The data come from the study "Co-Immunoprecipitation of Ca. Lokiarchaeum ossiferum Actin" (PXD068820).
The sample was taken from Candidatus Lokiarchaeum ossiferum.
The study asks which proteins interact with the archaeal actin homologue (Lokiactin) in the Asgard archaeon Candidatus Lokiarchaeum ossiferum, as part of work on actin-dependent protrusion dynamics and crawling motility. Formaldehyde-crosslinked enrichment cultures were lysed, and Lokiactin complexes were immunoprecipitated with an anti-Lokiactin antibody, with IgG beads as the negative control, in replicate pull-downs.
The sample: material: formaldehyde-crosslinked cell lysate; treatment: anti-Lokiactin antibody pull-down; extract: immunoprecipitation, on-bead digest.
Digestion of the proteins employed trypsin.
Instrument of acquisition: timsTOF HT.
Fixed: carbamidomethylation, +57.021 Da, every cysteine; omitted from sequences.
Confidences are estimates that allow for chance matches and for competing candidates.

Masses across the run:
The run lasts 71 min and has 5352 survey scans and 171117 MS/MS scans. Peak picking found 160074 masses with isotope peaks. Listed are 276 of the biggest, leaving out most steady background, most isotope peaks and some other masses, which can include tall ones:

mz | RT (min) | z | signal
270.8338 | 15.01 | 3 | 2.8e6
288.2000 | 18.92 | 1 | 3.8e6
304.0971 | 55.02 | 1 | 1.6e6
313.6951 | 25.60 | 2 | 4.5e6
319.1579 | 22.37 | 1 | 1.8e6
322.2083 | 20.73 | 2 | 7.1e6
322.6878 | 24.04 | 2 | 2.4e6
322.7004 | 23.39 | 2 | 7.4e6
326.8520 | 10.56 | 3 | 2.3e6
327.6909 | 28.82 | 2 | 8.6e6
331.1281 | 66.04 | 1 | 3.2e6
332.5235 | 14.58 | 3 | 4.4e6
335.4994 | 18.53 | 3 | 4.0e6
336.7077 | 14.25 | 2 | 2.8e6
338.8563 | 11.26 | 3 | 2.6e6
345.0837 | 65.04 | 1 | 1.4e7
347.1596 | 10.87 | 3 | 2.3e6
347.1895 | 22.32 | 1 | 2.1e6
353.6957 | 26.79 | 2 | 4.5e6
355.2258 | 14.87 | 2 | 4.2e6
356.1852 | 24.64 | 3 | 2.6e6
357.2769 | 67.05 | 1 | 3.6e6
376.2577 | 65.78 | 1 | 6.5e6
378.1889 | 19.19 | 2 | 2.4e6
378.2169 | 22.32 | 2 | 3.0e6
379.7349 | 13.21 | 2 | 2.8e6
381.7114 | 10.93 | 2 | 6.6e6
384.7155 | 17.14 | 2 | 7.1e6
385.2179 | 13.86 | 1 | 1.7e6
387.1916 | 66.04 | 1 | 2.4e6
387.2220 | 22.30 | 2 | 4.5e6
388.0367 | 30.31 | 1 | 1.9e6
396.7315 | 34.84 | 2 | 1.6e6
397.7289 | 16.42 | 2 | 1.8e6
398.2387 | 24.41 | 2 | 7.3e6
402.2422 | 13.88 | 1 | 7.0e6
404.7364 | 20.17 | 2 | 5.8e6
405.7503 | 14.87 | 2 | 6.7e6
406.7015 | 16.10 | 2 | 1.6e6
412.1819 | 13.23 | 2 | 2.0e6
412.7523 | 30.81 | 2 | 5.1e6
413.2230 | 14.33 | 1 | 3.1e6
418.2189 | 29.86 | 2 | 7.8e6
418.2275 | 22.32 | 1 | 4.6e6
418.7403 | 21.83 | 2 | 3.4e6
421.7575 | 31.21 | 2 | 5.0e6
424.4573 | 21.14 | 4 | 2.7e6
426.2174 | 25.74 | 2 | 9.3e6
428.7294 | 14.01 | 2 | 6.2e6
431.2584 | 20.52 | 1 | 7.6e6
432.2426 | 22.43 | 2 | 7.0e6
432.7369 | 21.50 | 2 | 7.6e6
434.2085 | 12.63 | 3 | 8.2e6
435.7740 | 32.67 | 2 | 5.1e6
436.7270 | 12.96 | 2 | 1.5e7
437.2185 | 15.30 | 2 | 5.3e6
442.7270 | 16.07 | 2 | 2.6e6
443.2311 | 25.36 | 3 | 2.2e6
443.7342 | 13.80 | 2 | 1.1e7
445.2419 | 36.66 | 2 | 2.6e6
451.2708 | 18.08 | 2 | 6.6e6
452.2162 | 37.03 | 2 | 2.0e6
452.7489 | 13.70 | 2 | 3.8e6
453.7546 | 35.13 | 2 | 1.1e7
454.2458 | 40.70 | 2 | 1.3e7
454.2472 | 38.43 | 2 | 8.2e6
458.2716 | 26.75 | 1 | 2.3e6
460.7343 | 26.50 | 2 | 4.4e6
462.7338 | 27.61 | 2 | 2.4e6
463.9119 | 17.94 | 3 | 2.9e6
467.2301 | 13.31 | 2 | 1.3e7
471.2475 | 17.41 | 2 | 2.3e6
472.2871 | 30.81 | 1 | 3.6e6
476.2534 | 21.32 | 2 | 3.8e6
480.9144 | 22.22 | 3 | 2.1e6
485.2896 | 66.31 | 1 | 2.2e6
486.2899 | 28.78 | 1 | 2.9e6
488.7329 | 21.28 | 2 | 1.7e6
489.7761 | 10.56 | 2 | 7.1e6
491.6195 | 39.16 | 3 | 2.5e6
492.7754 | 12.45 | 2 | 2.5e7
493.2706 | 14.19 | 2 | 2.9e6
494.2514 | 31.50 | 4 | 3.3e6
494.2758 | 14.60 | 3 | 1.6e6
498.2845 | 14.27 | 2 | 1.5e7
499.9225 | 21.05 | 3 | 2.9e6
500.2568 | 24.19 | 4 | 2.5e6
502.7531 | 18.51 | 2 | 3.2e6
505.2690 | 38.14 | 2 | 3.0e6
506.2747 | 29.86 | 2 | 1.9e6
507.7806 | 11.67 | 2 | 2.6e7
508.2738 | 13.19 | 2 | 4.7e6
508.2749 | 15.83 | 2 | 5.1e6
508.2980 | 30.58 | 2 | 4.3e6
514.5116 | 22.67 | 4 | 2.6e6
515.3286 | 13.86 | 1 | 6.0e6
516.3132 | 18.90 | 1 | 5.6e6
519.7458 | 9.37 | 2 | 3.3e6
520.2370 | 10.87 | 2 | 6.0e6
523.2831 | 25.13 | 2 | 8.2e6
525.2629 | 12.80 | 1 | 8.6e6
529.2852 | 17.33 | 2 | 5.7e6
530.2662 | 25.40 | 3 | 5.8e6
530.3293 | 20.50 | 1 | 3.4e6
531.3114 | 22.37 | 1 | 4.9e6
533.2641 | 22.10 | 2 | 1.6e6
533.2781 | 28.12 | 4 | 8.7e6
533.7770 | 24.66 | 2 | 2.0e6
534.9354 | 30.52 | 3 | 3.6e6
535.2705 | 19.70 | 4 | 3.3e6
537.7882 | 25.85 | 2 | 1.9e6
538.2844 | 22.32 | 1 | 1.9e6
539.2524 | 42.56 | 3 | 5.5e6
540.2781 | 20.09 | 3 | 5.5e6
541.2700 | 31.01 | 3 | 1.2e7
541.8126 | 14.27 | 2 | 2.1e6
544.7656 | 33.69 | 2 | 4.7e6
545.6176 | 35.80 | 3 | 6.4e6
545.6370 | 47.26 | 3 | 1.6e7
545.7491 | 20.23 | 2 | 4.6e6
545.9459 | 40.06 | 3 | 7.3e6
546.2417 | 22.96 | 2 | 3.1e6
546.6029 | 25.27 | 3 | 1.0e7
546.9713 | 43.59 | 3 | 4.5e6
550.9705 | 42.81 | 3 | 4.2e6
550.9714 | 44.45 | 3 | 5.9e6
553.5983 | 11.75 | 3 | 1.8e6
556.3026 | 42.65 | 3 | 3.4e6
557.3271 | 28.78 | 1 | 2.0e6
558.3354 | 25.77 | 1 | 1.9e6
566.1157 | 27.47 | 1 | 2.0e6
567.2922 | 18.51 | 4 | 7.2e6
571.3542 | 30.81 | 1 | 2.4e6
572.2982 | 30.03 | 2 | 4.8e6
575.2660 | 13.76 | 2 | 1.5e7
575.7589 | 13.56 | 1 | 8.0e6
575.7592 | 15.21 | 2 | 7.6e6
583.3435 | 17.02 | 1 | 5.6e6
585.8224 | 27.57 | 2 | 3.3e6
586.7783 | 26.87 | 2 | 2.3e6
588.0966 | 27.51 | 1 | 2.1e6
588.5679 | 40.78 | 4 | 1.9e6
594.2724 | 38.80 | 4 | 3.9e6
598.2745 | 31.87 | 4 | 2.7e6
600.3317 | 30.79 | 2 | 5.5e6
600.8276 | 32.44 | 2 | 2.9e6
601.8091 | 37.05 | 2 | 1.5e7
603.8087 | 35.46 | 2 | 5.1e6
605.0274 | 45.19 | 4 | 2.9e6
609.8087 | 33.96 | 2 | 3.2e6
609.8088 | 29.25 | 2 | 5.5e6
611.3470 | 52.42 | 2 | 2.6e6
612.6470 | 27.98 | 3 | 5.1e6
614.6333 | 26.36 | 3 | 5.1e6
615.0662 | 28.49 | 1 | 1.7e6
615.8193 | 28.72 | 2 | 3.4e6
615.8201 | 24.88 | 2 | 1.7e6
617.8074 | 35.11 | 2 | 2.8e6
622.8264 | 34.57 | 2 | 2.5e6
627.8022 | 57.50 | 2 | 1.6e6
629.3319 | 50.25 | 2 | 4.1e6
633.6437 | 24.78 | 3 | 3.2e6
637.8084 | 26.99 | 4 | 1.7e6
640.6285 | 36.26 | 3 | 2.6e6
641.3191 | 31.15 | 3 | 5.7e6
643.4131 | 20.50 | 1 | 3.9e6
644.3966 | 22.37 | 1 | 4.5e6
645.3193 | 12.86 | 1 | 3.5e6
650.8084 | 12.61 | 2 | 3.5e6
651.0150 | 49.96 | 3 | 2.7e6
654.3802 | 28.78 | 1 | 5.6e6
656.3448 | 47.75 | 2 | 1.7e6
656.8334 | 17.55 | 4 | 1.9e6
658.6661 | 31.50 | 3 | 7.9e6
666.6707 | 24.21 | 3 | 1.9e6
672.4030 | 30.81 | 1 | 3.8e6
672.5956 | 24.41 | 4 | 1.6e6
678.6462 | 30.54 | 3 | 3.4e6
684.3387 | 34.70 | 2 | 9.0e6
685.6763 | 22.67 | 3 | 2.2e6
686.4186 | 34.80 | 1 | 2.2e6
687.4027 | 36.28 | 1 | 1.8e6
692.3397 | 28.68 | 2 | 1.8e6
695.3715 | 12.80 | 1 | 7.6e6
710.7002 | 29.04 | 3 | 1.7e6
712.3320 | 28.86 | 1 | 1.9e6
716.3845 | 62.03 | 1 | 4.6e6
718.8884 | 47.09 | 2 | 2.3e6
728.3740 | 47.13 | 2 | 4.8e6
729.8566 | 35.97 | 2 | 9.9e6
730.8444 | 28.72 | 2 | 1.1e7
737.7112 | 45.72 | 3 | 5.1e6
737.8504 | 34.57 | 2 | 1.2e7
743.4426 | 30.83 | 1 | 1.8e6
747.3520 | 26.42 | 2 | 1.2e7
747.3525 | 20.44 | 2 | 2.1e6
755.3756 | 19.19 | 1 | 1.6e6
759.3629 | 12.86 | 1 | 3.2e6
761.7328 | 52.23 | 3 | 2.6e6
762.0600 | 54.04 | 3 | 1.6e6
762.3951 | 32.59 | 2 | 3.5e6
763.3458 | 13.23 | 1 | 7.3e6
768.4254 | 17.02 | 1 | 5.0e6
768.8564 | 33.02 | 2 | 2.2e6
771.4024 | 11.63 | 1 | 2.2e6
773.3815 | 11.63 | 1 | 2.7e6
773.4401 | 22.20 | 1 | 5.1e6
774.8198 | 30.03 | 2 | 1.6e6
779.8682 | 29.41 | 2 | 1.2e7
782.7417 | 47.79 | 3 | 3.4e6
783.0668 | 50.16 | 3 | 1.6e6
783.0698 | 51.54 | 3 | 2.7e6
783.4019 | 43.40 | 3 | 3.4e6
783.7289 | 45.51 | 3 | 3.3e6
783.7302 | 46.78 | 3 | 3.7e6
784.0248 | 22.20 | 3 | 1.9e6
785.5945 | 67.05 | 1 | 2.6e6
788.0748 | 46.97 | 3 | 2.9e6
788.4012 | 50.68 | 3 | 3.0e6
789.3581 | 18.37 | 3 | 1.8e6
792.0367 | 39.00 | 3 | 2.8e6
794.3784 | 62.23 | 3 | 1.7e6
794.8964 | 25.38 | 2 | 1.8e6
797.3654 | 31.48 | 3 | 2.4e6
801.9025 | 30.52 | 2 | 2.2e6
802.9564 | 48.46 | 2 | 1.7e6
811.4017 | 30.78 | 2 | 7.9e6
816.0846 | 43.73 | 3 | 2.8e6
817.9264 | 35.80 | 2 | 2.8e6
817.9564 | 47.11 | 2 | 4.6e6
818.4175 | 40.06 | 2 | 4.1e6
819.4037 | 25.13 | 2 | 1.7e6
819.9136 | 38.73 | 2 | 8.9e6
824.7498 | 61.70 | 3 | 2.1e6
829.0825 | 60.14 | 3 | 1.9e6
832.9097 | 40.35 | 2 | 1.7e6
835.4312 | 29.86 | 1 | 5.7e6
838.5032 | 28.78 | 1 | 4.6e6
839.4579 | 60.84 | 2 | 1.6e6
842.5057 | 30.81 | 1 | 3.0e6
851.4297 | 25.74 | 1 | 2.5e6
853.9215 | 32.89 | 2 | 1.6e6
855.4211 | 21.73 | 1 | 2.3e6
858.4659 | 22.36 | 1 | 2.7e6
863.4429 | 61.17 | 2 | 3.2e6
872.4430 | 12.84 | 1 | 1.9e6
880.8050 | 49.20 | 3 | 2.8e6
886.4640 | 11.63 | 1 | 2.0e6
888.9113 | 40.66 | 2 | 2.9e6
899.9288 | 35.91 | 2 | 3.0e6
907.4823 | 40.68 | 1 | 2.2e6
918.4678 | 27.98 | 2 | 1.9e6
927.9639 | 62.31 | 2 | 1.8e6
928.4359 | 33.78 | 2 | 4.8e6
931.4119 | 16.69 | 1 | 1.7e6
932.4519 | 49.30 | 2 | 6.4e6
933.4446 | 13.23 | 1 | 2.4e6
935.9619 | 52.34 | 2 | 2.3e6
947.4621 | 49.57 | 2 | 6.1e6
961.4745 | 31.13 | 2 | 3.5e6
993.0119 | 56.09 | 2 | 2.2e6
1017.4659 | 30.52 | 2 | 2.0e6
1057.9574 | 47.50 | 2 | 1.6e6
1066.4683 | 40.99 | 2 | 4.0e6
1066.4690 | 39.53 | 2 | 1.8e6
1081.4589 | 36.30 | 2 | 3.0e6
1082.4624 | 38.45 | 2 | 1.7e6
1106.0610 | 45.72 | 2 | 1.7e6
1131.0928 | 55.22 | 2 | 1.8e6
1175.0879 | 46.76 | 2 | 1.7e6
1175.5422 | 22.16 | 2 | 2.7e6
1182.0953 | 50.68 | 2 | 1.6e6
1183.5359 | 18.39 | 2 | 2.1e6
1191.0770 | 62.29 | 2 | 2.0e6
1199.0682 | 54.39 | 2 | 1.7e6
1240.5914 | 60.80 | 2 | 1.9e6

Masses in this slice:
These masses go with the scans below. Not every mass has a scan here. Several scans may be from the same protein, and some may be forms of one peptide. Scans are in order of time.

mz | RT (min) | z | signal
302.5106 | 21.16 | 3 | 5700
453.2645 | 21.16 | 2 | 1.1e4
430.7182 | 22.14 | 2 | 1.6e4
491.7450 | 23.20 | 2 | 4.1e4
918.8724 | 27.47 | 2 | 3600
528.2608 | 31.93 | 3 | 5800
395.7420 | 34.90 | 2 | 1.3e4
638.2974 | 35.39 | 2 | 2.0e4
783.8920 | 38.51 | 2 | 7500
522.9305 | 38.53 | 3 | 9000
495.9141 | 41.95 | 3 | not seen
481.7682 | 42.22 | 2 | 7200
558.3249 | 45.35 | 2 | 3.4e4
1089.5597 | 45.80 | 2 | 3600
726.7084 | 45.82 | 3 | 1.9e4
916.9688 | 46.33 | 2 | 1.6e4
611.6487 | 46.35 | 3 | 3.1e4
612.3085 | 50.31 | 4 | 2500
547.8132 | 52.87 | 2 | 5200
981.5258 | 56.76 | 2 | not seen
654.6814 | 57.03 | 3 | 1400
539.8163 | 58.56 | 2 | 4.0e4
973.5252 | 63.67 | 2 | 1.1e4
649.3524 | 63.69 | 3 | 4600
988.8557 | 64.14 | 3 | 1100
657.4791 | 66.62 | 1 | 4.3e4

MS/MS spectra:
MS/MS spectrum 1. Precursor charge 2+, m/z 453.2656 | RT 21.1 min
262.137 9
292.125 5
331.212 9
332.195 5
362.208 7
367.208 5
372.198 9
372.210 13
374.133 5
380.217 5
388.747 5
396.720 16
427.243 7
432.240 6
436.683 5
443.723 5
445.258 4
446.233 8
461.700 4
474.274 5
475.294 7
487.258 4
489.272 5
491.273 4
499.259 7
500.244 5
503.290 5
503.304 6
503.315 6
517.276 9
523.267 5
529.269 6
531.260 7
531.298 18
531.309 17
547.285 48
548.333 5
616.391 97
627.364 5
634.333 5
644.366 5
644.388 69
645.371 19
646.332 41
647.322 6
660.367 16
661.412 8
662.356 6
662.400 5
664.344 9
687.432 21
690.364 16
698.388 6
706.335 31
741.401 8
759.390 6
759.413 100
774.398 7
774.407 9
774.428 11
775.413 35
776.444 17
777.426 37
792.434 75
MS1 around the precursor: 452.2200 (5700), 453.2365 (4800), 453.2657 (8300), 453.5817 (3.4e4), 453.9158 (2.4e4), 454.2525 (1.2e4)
Top hit: IFRGGIDK
Probability: 0.99
Competing matches: -
Protein: DRTGG domain-containing protein (NEF87_001704, A0ABY6HSH7)
Explained peaks: 262.137 y2, 380.217 b7 2+, 396.720 y7 2+, 432.240 y4, 474.274 b4, 489.272 y5, 503.304 a5, 531.309 b5, 616.391 a6, 627.364 b6-NH3, 644.388 b6, 645.371 y6, 741.401 b7-H2O, 759.413 b7, 774.428 y7-H2O, 775.413 y7-NH3, 792.434 y7

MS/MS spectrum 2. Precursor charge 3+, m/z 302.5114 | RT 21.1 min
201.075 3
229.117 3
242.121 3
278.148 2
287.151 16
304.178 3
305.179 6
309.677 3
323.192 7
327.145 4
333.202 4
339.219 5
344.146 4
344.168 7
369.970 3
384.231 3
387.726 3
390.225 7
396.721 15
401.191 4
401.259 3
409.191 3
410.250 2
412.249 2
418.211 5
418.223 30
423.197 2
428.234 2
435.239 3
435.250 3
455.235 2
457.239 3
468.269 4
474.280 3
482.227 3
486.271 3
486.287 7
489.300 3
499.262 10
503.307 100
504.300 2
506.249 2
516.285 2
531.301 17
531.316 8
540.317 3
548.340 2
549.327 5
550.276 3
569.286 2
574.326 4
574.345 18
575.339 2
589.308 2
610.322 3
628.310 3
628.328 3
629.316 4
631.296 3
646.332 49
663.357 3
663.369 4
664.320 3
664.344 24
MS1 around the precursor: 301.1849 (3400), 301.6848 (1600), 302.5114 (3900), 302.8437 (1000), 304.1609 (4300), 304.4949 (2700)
Same neutral mass as scan 1, in a different charge state and at about the same time. The peaks in common include scan 1's b4, b5 and y7 2+.
Top hit: IFRGGIDK
Probability: 0.90
Competing matches: -
Protein: DRTGG domain-containing protein (NEF87_001704, A0ABY6HSH7)
Explained peaks: 323.192 y6 2+, 396.721 y7 2+, 474.280 b4, 503.307 a5, 531.301 b5

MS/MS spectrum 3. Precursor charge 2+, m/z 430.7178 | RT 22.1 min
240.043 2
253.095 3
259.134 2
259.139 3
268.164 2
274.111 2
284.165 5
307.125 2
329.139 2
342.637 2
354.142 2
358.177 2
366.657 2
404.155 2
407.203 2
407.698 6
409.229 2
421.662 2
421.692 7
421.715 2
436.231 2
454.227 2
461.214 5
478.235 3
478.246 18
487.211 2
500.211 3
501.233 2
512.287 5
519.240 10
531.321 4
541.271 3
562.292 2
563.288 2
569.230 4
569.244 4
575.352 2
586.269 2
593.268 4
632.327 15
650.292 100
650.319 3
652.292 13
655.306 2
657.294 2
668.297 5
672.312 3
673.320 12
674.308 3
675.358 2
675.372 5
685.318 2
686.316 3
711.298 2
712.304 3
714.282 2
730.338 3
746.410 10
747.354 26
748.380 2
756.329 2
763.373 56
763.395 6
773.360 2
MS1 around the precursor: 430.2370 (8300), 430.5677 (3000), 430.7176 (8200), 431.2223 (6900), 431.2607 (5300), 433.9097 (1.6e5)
Top hit: PIGDAMTR
Probability: 0.99
Competing matches: -
Protein: DRTGG domain-containing protein (NEF87_001704, A0ABY6HSH7)
Explained peaks: 259.139 y2-NH3, 268.164 b3, 407.203 y3, 421.715 prec-H2O 2+, 454.227 b5, 461.214 y4-NH3, 478.246 y4, 593.268 y5, 650.292 y6, 668.297 b7-H2O, 686.316 b7, 763.373 y7

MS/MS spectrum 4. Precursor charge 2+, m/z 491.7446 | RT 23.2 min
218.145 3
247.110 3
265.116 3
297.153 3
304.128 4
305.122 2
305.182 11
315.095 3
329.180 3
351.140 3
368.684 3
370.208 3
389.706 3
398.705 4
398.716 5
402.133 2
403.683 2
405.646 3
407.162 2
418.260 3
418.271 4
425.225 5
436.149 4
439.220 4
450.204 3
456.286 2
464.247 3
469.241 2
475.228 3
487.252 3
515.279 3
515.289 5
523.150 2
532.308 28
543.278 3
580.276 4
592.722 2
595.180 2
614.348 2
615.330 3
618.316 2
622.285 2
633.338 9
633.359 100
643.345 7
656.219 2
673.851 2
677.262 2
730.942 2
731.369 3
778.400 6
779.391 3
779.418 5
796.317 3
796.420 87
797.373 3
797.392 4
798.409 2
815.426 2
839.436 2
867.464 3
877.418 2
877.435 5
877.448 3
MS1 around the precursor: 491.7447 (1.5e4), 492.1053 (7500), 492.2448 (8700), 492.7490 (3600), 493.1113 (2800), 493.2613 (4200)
Top hit: DAYTNISAK
Probability: 0.99
Competing matches: -
Protein: DRTGG domain-containing protein (NEF87_001704, A0ABY6HSH7)
Explained peaks: 305.182 y3, 389.706 y7-H2O 2+, 398.716 y7 2+, 418.271 y4, 425.225 y8-H2O 2+, 450.204 internal-AYTN, 515.279 y5-NH3, 532.308 y5, 633.359 y6, 778.400 y7-H2O, 779.391 y7-NH3, 796.420 y7, 867.464 y8

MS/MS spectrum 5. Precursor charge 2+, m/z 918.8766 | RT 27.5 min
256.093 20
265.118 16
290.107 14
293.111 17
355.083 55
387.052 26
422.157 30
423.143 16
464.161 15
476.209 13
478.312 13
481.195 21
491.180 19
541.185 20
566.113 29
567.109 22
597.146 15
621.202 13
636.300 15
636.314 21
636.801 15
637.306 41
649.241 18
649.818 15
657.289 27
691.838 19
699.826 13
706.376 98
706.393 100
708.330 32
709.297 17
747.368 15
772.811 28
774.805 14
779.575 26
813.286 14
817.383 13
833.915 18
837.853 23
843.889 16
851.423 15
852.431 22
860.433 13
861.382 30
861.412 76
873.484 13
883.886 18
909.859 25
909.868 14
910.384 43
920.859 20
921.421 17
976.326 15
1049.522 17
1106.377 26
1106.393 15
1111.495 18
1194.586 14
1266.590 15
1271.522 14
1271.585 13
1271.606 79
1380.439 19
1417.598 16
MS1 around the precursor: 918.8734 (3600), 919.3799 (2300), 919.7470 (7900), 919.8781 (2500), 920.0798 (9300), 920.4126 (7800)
Top hit: YEESGCSYECGGPITK
Probability: 0.90
Competing matches: -
Protein: HTH asnC-type domain-containing protein (NEF87_001996, A0ABY6HQK2)
Explained peaks: 265.118 a2, 293.111 b2, 422.157 b3, 491.180 b4-H2O, 772.811 y14 2+, 813.286 b7, 861.412 y8, 909.868 prec-H2O 2+, 976.326 b8, 1111.495 y10, 1271.522 y11

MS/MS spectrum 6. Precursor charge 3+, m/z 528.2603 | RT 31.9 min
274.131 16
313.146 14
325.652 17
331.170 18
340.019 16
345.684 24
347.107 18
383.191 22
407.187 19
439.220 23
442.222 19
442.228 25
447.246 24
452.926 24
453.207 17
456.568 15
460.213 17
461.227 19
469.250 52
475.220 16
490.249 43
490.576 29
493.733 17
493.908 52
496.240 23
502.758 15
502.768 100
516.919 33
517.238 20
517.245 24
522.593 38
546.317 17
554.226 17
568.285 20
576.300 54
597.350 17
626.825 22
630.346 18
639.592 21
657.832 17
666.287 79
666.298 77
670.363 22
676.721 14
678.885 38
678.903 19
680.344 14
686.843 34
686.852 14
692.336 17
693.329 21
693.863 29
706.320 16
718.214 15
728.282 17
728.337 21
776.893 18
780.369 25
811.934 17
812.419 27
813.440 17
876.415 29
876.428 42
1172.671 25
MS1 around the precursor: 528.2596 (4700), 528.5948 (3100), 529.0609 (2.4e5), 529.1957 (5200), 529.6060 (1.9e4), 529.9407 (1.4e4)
Top hit: NPGYFKPIGDAM(+15.99)TR
Probability: 0.90
Competing matches: -
Protein: DRTGG domain-containing protein (NEF87_001704, A0ABY6HSH7)
Explained peaks: 490.249 y13 3+, 502.768 y9 2+, 522.593 prec-NH3 3+, 576.300 y10 2+, 657.832 y11 2+, 666.287 y6, 876.428 y8

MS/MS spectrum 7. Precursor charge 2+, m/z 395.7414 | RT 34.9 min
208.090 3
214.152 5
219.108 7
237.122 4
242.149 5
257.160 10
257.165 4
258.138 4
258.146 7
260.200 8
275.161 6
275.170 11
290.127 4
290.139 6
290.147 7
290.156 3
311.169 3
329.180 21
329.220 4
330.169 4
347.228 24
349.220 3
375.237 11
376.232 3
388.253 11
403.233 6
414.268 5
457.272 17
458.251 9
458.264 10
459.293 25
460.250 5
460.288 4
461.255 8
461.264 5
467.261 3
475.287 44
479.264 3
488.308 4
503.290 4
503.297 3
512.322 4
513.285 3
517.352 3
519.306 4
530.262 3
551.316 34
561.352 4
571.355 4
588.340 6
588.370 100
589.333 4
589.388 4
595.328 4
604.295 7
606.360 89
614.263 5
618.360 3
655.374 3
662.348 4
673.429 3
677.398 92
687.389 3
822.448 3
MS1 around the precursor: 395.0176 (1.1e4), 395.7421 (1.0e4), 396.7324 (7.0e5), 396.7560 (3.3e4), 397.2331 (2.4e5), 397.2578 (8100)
Top hit: IAFAIQK
Probability: 0.98
Competing matches: -
Protein: Small ribosomal subunit protein uS3 (rps3, A0ABY6HWR7)
Explained peaks: 257.160 y2-H2O, 258.146 y2-NH3, 275.170 y2, 290.147 internal-AFA, 375.237 a4, 388.253 y3, 403.233 b4, 459.293 y4, 589.333 y5-NH3, 606.360 y5, 677.398 y6

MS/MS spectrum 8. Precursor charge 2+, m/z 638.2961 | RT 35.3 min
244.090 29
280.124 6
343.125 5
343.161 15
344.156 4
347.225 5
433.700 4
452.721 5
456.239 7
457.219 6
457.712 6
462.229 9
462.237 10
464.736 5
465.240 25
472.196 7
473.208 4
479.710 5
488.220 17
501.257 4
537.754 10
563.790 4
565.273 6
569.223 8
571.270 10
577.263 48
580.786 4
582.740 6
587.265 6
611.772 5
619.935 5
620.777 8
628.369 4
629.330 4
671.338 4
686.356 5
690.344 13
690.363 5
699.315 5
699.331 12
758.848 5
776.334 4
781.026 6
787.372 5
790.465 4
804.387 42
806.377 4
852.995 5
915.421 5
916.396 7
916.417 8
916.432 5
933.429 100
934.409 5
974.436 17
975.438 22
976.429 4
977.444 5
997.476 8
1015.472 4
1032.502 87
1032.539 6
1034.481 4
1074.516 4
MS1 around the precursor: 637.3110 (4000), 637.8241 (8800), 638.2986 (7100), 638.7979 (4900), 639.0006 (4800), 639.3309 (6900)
Top hit: DQVENLDWEK
Probability: 0.99
Competing matches: -
Protein: DRTGG domain-containing protein (NEF87_001704, A0ABY6HSH7)
Explained peaks: 244.090 b2, 343.161 b3, 462.237 y3, 472.196 b4, 569.223 b5-NH3, 577.263 y4, 580.786 y9 2+, 671.338 a6, 690.344 y5, 699.331 b6, 787.372 y6-NH3, 804.387 y6, 915.421 y7-H2O, 916.396 y7-NH3, 916.432 y7-H2O 13C, 933.429 y7, 1015.472 y8-NH3, 1032.502 y8

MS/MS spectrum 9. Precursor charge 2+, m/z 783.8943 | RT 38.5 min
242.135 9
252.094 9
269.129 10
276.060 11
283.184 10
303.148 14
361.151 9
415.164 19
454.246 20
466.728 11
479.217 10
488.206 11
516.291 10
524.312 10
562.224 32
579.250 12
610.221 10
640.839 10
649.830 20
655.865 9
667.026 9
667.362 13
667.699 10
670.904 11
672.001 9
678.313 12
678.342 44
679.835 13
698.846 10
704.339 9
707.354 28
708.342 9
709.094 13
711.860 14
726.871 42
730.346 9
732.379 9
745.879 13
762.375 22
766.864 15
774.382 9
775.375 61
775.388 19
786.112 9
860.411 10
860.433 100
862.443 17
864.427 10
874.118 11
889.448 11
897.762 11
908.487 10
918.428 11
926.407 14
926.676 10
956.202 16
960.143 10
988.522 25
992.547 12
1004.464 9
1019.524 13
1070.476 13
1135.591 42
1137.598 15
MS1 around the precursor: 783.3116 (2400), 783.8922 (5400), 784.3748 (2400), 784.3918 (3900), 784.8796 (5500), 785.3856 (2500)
Top hit: NPGYFKPIGDAMTR
Probability: 0.90
Competing matches: -
Protein: DRTGG domain-containing protein (NEF87_001704, A0ABY6HSH7)
Explained peaks: 252.094 b3-NH3, 269.129 b3, 415.164 b4-NH3, 562.224 b5-NH3, 579.250 b5, 649.830 y11 2+, 678.342 y12 2+, 707.354 b6, 726.871 y13 2+, 775.375 prec-NH3 2+, 860.433 y8, 988.522 y9, 1135.591 y10

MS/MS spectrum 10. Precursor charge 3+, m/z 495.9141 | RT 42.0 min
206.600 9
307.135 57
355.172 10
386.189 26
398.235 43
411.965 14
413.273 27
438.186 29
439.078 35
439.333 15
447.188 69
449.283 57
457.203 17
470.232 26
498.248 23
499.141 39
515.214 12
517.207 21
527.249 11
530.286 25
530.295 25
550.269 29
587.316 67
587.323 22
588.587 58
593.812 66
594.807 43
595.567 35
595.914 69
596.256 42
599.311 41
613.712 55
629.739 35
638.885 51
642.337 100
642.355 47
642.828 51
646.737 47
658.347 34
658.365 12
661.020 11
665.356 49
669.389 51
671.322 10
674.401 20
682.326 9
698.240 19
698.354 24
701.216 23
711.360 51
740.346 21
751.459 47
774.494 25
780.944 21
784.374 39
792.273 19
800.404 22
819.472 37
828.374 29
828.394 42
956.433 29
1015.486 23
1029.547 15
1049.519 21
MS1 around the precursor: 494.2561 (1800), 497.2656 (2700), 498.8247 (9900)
Top hit: AMPHLMFAGPAGTGK
Probability: 0.90
Competing matches: -
Protein: Replication factor C small subunit (NEF87_001979, A0ABY6HT00)
Explained peaks: 527.249 b10 2+, 530.295 y6, 587.316 y7, 593.812 y12 2+, 642.337 y13 2+, 658.347 y8, 828.394 b7, 956.433 b9

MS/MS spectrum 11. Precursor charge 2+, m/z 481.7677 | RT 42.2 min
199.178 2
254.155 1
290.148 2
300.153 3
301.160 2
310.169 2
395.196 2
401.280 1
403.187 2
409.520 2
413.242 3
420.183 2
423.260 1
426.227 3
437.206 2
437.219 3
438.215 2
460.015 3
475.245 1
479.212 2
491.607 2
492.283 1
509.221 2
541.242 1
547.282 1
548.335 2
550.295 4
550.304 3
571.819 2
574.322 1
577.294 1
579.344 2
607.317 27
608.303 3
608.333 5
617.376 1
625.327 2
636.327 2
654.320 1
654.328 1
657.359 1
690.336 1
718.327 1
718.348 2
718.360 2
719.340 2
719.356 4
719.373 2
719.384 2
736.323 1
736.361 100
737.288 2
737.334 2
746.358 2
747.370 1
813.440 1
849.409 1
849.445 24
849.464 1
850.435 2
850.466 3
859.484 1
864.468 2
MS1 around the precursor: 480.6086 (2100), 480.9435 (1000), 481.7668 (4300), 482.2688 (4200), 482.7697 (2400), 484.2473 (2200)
Top hit: IIEGIFDR
Probability: 0.99
Competing matches: -
Protein: Small ribosomal subunit protein uS3 (rps3, A0ABY6HWR7)
Explained peaks: 199.178 a2, 290.148 y2, 300.153 internal-IEG, 413.242 b4, 420.183 y3-NH3, 437.219 y3, 550.295 y4, 607.317 y5, 718.348 y6-H2O, 719.340 y6-NH3, 736.361 y6, 849.445 y7

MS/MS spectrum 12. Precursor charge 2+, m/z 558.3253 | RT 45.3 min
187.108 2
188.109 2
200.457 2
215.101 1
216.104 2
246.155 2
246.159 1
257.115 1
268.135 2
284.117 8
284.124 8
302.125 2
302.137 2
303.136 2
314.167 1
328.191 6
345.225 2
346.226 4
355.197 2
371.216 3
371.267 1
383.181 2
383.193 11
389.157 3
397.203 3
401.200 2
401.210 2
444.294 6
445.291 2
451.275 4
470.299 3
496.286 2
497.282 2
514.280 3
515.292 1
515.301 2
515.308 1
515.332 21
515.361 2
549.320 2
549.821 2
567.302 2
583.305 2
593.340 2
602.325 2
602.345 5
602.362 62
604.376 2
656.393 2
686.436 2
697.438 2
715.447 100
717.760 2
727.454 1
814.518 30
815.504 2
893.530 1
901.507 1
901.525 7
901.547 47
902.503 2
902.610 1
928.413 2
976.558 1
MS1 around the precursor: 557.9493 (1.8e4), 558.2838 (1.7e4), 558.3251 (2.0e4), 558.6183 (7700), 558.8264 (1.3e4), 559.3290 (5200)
Top hit: DVSVISAVVAR
Probability: 0.99
Competing matches: -
Protein: DRTGG domain-containing protein (NEF87_001704, A0ABY6HSH7)
Explained peaks: 187.108 a2, 215.101 b2, 246.155 y2, 284.124 b3-H2O, 302.137 b3, 345.225 y3, 383.193 b4-H2O, 401.200 b4, 444.294 y4, 451.275 y9 2+, 496.286 b5-H2O, 514.280 b5, 515.332 y5, 549.320 prec-H2O 2+, 549.821 prec-NH3 2+, 583.305 b6-H2O, 602.362 y6, 697.438 y7-H2O, 715.447 y7, 814.518 y8, 901.547 y9

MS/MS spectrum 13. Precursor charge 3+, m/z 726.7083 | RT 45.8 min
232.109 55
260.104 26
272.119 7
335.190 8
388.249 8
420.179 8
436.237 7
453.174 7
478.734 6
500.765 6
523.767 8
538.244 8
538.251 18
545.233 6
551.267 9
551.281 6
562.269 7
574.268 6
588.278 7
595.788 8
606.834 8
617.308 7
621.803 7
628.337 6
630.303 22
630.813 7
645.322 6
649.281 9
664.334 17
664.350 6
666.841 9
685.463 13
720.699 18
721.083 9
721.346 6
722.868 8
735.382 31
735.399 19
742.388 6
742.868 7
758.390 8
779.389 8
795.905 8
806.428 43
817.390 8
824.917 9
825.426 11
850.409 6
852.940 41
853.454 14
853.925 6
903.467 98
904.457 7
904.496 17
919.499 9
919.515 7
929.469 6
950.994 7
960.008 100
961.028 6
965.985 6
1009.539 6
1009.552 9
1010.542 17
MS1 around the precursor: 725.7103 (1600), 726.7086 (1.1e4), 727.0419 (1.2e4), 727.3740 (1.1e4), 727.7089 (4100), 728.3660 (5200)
Top hit: CVITGGDRTDIALAALDTSTK
Probability: 0.99
Competing matches: -
Protein: DRTGG domain-containing protein (NEF87_001704, A0ABY6HSH7)
Explained peaks: 232.109 a2, 260.104 b2, 335.190 y3, 436.237 y4, 538.244 b10 2+, 551.267 y5, 588.278 b6, 621.803 b12-NH3 2+, 630.303 b12 2+, 664.350 y6, 720.699 prec-H2O 3+, 735.382 y7, 795.905 y15 2+, 806.428 y8, 852.940 y17 2+, 903.467 y18 2+, 919.515 y9, 950.994 y19-H2O 2+, 960.008 y19 2+, 965.985 b19 2+, 1009.539 y20 2+

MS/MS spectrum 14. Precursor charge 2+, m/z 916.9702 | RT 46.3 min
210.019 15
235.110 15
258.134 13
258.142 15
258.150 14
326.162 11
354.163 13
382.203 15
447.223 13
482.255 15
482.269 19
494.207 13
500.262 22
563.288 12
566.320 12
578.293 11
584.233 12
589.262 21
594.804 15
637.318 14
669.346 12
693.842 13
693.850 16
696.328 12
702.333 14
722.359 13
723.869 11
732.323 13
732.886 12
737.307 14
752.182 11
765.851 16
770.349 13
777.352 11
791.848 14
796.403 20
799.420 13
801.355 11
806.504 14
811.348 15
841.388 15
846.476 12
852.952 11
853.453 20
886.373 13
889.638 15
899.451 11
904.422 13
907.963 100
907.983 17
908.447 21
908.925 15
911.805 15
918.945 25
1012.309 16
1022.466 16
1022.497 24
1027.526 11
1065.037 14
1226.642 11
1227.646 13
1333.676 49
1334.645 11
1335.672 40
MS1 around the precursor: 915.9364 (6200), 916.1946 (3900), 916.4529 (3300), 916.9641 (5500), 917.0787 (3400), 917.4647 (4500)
Top hit: ELEKPTISEIMDATGAK
Probability: 0.90
Competing matches: -
Protein: DRTGG domain-containing protein (NEF87_001704, A0ABY6HSH7)
Explained peaks: 258.142 y3-NH3, 354.163 b3-H2O, 482.255 b4-H2O, 500.262 b4, 693.842 b12 2+, 907.963 prec-H2O 2+, 908.447 prec-NH3 2+, 1022.497 y10, 1027.526 b9, 1333.676 y13

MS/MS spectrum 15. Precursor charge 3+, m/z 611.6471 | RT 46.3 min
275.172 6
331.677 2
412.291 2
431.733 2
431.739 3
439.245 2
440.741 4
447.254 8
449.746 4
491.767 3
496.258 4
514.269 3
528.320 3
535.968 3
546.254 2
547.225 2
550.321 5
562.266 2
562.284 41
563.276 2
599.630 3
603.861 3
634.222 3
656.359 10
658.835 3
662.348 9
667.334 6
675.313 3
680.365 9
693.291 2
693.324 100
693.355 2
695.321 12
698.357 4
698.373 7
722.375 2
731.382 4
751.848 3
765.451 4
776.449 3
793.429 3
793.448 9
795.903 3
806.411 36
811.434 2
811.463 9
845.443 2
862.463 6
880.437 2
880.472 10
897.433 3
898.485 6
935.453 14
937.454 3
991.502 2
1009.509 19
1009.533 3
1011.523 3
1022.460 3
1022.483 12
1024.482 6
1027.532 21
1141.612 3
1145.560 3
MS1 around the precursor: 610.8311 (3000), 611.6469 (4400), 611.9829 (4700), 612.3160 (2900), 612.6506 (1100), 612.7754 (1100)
Top hit: ELEKPTISEIMDATGAK
Probability: 0.99
Competing matches: -
Protein: DRTGG domain-containing protein (NEF87_001704, A0ABY6HSH7)
Explained peaks: 275.172 y3, 440.741 b8-H2O 2+, 447.254 y5, 449.746 b8 2+, 514.269 b9 2+, 562.284 y6, 658.835 y13-NH3 2+, 667.334 y13 2+, 675.313 y7-H2O, 680.365 b6-H2O, 693.324 y7, 698.373 b6, 722.375 y14-H2O 2+, 731.382 y14 2+, 793.448 b7-H2O, 795.903 y15 2+, 806.411 y8, 811.463 b7, 880.472 b8-H2O, 898.485 b8, 935.453 y9, 1009.509 b9-H2O, 1022.483 y10, 1027.532 b9

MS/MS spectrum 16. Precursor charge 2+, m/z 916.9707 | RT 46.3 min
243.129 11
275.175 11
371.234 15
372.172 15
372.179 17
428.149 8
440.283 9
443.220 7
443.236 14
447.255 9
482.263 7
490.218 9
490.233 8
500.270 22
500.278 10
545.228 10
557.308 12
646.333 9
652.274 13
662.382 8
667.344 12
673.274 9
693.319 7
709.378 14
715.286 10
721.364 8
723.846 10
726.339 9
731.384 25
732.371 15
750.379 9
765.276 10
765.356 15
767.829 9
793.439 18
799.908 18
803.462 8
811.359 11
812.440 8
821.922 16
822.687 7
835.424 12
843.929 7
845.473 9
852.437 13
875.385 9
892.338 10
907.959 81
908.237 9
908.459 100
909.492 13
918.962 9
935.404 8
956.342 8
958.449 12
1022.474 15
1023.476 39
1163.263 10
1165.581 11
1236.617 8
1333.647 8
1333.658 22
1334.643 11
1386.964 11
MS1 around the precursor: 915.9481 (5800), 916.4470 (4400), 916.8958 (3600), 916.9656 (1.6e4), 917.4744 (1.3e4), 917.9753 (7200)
The same precursor as scan 14 and at about the same time. The peaks in common include scan 14's b4, y10 and y13.
Top hit: ELEKPTISEIMDATGAK
Probability: 0.99
Competing matches: -
Protein: DRTGG domain-containing protein (NEF87_001704, A0ABY6HSH7)
Explained peaks: 275.175 y3, 372.179 b3, 440.283 internal-KPTI, 447.255 y5, 482.263 b4-H2O, 500.270 b4, 667.344 y13 2+, 693.319 y7, 731.384 y14 2+, 793.439 b7-H2O, 843.929 b16 2+, 852.437 y16 2+, 907.959 prec-H2O 2+, 908.459 prec-NH3 2+, 1022.474 y10, 1236.617 y12, 1333.658 y13

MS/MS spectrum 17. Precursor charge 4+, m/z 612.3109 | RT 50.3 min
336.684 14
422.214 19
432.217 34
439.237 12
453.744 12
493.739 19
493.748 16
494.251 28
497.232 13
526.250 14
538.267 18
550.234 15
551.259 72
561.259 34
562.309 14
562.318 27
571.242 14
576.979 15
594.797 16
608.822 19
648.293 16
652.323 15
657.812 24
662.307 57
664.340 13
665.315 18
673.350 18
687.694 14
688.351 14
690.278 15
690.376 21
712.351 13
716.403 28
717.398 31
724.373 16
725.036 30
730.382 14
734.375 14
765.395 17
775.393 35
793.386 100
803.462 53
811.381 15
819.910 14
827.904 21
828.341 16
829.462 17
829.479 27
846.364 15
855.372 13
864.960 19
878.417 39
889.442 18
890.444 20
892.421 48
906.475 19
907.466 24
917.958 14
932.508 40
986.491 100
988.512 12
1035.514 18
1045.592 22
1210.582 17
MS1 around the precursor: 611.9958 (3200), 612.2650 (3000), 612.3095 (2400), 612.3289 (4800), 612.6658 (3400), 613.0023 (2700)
Top hit: EQQNAFHEILHLPNLTEEQR
Probability: 0.75
Competing matches: another sequence or form 0.25
Explained peaks: 432.217 y3, 493.748 y8 2+, 561.259 y4, 571.242 b5, 576.979 y14 3+, 662.307 y5, 665.315 b11-H2O 2+, 687.694 y17 3+, 730.382 y18 3+, 775.393 y6, 827.904 b14-NH3 2+, 855.372 b7, 864.960 y14 2+, 889.442 y7, 890.444 y7 13C, 986.491 y8, 1210.582 b10

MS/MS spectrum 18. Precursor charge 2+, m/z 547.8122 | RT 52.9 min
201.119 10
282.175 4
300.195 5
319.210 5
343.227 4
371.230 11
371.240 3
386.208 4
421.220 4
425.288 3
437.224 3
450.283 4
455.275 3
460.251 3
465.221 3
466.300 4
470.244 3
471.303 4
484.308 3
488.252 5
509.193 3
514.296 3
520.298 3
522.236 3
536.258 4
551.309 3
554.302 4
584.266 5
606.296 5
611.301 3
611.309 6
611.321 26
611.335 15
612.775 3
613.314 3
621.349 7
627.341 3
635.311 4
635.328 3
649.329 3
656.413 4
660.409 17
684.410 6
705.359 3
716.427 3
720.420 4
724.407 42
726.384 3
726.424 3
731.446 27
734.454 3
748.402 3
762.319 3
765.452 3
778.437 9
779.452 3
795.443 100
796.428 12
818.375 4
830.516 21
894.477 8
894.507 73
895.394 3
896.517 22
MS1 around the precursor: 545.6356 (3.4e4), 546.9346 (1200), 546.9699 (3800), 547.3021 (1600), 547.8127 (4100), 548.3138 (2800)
Top hit: SIVAIGM(+15.99)FLK
Probability: 0.99
Competing matches: -
Protein: DRTGG domain-containing protein (NEF87_001704, A0ABY6HSH7)
Explained peaks: 201.119 b2, 300.195 b3, 371.230 b4, 466.300 b5-H2O, 484.308 b5, 554.302 y4, 611.321 y5, 660.409 y6-CH4SO, 724.407 y6, 731.446 y7-CH4SO, 795.443 y7, 830.516 y8-CH4SO, 894.507 y8

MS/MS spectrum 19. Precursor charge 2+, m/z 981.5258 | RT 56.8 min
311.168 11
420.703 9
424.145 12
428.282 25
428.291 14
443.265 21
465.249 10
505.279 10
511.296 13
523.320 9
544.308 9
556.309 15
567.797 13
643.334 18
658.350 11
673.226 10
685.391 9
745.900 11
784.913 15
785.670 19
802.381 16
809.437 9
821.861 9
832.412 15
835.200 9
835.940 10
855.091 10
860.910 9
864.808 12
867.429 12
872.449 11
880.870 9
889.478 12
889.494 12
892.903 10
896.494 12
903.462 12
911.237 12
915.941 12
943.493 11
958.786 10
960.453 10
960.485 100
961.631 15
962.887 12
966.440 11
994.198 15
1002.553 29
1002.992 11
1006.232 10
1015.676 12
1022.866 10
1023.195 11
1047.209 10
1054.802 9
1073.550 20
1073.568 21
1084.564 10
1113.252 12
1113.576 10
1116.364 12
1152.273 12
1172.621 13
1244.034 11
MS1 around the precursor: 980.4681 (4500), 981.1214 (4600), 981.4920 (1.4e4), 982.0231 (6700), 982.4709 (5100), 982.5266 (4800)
Top hit: NTLINSFVIGAM(+15.99)GAEPALK
Probability: 0.99
Competing matches: -
Protein: DRTGG domain-containing protein (NEF87_001704, A0ABY6HSH7)
Explained peaks: 311.168 b3-H2O, 428.291 y4, 556.309 b5, 643.334 b6, 685.391 y7, 832.412 y8, 872.449 b8-NH3, 889.478 b8, 903.462 y9, 960.485 y10, 1002.553 b9, 1073.568 y11, 1113.576 b11-NH3, 1172.621 y12

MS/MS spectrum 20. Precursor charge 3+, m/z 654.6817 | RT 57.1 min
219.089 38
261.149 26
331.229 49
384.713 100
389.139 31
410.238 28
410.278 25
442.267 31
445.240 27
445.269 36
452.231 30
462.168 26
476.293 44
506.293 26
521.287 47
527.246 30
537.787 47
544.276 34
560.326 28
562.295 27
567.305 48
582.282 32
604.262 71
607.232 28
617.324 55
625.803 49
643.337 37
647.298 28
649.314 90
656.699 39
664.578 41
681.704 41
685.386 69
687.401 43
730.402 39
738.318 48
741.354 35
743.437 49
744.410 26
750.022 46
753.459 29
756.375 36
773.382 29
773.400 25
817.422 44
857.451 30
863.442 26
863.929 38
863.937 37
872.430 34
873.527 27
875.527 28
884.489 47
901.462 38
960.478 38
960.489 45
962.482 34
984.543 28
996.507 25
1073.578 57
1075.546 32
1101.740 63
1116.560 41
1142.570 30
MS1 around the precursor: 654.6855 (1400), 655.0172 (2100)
Same neutral mass as scan 19, at another charge and at about the same time. The peaks in common include scan 19's b6, y7, y10 and y11.
Top hit: NTLINSFVIGAM(+15.99)GAEPALK
Probability: 0.90
Competing matches: -
Protein: DRTGG domain-containing protein (NEF87_001704, A0ABY6HSH7)
Explained peaks: 331.229 y3, 442.267 b4, 452.231 y9 2+, 643.337 b6, 685.386 y7, 773.382 b7-NH3, 817.422 y16 2+, 960.478 y10, 984.543 b9-H2O, 1073.578 y11

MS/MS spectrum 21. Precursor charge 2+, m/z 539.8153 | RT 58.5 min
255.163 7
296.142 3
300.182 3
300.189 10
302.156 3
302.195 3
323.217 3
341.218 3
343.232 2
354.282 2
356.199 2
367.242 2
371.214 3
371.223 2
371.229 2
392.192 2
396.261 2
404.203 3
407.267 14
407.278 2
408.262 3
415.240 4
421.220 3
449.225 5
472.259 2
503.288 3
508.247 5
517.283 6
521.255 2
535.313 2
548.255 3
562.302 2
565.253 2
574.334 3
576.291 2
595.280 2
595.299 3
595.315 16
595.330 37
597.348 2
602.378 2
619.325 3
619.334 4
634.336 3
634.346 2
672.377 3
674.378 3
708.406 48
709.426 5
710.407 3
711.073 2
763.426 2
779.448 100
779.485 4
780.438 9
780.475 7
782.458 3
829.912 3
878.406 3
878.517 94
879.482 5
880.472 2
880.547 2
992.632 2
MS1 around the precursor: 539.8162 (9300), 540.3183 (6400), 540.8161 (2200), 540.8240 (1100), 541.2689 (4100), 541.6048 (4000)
Relative to scan 18, the neutral mass is about 15.99 Da lighter. Shared peaks include that scan's b3 and b4. Moved by the same mass: scan 18's y5 to 595.330, y6 to 708.406, y7 to 779.448, y8 to 878.517.
Top hit: SIVAIGMFLK
Probability: 0.99
Competing matches: -
Protein: DRTGG domain-containing protein (NEF87_001704, A0ABY6HSH7)
Explained peaks: 300.189 b3, 302.156 internal-IGM, 341.218 internal-VAIG, 343.232 a4, 371.229 b4, 407.267 y3, 449.225 internal-IGMF, 595.330 y5, 672.377 b7, 708.406 y6, 779.448 y7, 878.517 y8

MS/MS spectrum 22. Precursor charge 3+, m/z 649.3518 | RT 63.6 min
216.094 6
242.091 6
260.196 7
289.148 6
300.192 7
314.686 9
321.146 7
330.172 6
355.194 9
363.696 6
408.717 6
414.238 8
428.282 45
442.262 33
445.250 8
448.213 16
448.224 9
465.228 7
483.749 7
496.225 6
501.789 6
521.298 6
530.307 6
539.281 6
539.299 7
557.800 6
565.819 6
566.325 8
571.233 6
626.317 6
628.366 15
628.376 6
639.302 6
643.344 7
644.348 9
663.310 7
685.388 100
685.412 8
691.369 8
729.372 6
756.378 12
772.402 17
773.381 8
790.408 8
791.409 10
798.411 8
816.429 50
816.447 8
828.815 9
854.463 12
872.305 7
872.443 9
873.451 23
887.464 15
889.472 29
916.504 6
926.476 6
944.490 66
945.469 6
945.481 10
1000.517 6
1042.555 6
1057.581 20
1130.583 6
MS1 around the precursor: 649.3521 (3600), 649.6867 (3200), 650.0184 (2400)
Compared with scan 20, the neutral mass is about 15.99 Da lighter. Recurring here: scan 20's b4, b6 and y7. Moved by the same mass: scan 20's y10 to 944.490, y11 to 1057.581.
Top hit: NTLINSFVIGAMGAEPALK
Probability: 0.99
Competing matches: -
Protein: DRTGG domain-containing protein (NEF87_001704, A0ABY6HSH7)
Explained peaks: 260.196 y2, 314.686 y6 2+, 408.717 y8 2+, 428.282 y4, 442.262 b4, 539.281 b5-NH3, 626.317 b6-NH3, 628.366 y6, 643.344 b6, 685.388 y7, 772.402 b7-H2O, 773.381 b7-NH3, 790.408 b7, 798.411 y8-H2O, 816.429 y8, 872.443 b8-NH3, 887.464 y9, 889.472 b8, 916.504 y18 2+, 926.476 y10-H2O, 944.490 y10, 1042.555 b10-NH3, 1057.581 y11

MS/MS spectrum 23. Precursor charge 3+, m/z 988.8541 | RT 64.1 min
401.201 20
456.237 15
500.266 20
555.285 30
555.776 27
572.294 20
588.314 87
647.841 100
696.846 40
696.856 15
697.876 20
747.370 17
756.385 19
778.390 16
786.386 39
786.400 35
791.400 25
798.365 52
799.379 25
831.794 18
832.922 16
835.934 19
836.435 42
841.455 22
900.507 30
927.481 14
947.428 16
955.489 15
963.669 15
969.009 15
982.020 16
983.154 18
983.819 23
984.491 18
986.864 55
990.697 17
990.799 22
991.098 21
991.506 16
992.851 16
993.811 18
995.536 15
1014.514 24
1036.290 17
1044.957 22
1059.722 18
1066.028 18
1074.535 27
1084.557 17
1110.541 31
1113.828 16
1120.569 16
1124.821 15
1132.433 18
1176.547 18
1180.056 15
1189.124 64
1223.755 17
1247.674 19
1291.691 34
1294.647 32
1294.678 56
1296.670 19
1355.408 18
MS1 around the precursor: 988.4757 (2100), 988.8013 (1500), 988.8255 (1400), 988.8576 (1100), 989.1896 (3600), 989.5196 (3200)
Top hit: FNINVPTIDVETVEVPELNPQIQAER
Probability: 0.60
Competing matches: another sequence or form 0.40
Protein: Small ribosomal subunit protein uS3 (rps3, A0ABY6HWR7), if the peptide is right
Explained peaks: 588.314 b5, 647.841 y11 2+, 786.400 b7, 841.455 y7, 955.489 y8, 983.154 prec-NH3 3+, 1014.514 b9, 1189.124 y21 2+, 1294.678 y11

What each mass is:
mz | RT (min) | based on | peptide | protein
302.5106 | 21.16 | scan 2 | IFRGGIDK | DRTGG domain-containing protein (A0ABY6HSH7)
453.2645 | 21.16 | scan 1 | IFRGGIDK | DRTGG domain-containing protein (A0ABY6HSH7)
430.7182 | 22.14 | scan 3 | PIGDAMTR | DRTGG domain-containing protein (A0ABY6HSH7)
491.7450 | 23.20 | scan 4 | DAYTNISAK | DRTGG domain-containing protein (A0ABY6HSH7)
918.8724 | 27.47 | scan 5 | YEESGCSYECGGPITK | HTH asnC-type domain-containing protein (A0ABY6HQK2)
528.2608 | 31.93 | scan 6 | NPGYFKPIGDAM(+15.99)TR | DRTGG domain-containing protein (A0ABY6HSH7)
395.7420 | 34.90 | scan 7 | IAFAIQK | rps3
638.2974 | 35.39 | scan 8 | DQVENLDWEK | DRTGG domain-containing protein (A0ABY6HSH7)
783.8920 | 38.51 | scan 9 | NPGYFKPIGDAMTR | DRTGG domain-containing protein (A0ABY6HSH7)
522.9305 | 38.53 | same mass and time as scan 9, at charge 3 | NPGYFKPIGDAMTR | DRTGG domain-containing protein (A0ABY6HSH7)
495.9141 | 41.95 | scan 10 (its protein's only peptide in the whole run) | AMPHLMFAGPAGTGK | Replication factor C small subunit (A0ABY6HT00) (rests on one peptide)
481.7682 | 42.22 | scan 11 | IIEGIFDR | rps3
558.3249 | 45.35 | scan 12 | DVSVISAVVAR | DRTGG domain-containing protein (A0ABY6HSH7)
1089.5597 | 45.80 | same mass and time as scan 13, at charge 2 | CVITGGDRTDIALAALDTSTK | DRTGG domain-containing protein (A0ABY6HSH7)
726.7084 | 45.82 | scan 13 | CVITGGDRTDIALAALDTSTK | DRTGG domain-containing protein (A0ABY6HSH7)
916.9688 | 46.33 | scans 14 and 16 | ELEKPTISEIMDATGAK | DRTGG domain-containing protein (A0ABY6HSH7)
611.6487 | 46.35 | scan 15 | ELEKPTISEIMDATGAK | DRTGG domain-containing protein (A0ABY6HSH7)
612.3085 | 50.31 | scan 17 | EQQNAFHEILHLPNLTEEQR (uncertain) | -
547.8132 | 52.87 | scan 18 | SIVAIGM(+15.99)FLK | DRTGG domain-containing protein (A0ABY6HSH7)
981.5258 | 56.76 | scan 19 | NTLINSFVIGAM(+15.99)GAEPALK | DRTGG domain-containing protein (A0ABY6HSH7)
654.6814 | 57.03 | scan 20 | NTLINSFVIGAM(+15.99)GAEPALK | DRTGG domain-containing protein (A0ABY6HSH7)
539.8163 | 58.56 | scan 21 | SIVAIGMFLK | DRTGG domain-containing protein (A0ABY6HSH7)
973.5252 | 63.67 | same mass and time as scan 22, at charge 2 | NTLINSFVIGAMGAEPALK | DRTGG domain-containing protein (A0ABY6HSH7)
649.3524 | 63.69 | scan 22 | NTLINSFVIGAMGAEPALK | DRTGG domain-containing protein (A0ABY6HSH7)
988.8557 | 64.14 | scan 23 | FNINVPTIDVETVEVPELNPQIQAER (uncertain) | rps3, if the peptide is right
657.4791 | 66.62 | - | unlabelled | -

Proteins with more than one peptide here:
- Scans 1, 2, 3, 4, 6, 8, 9, 12, 13, 14, 15, 16, 18, 19, 20, 21 and 22: 10 peptides of DRTGG domain-containing protein (NEF87_001704, A0ABY6HSH7). These scans cover residues 17-26, 33-46, 55-65, 100-108, 210-226, 237-284 and 340-349 of its 352 residues.
- Scans 7 and 11: 2 peptides of Small ribosomal subunit protein uS3 (rps3, A0ABY6HWR7). These scans cover residues 99-105 and 195-202 of its 264 residues. Scan 23 may belong here too.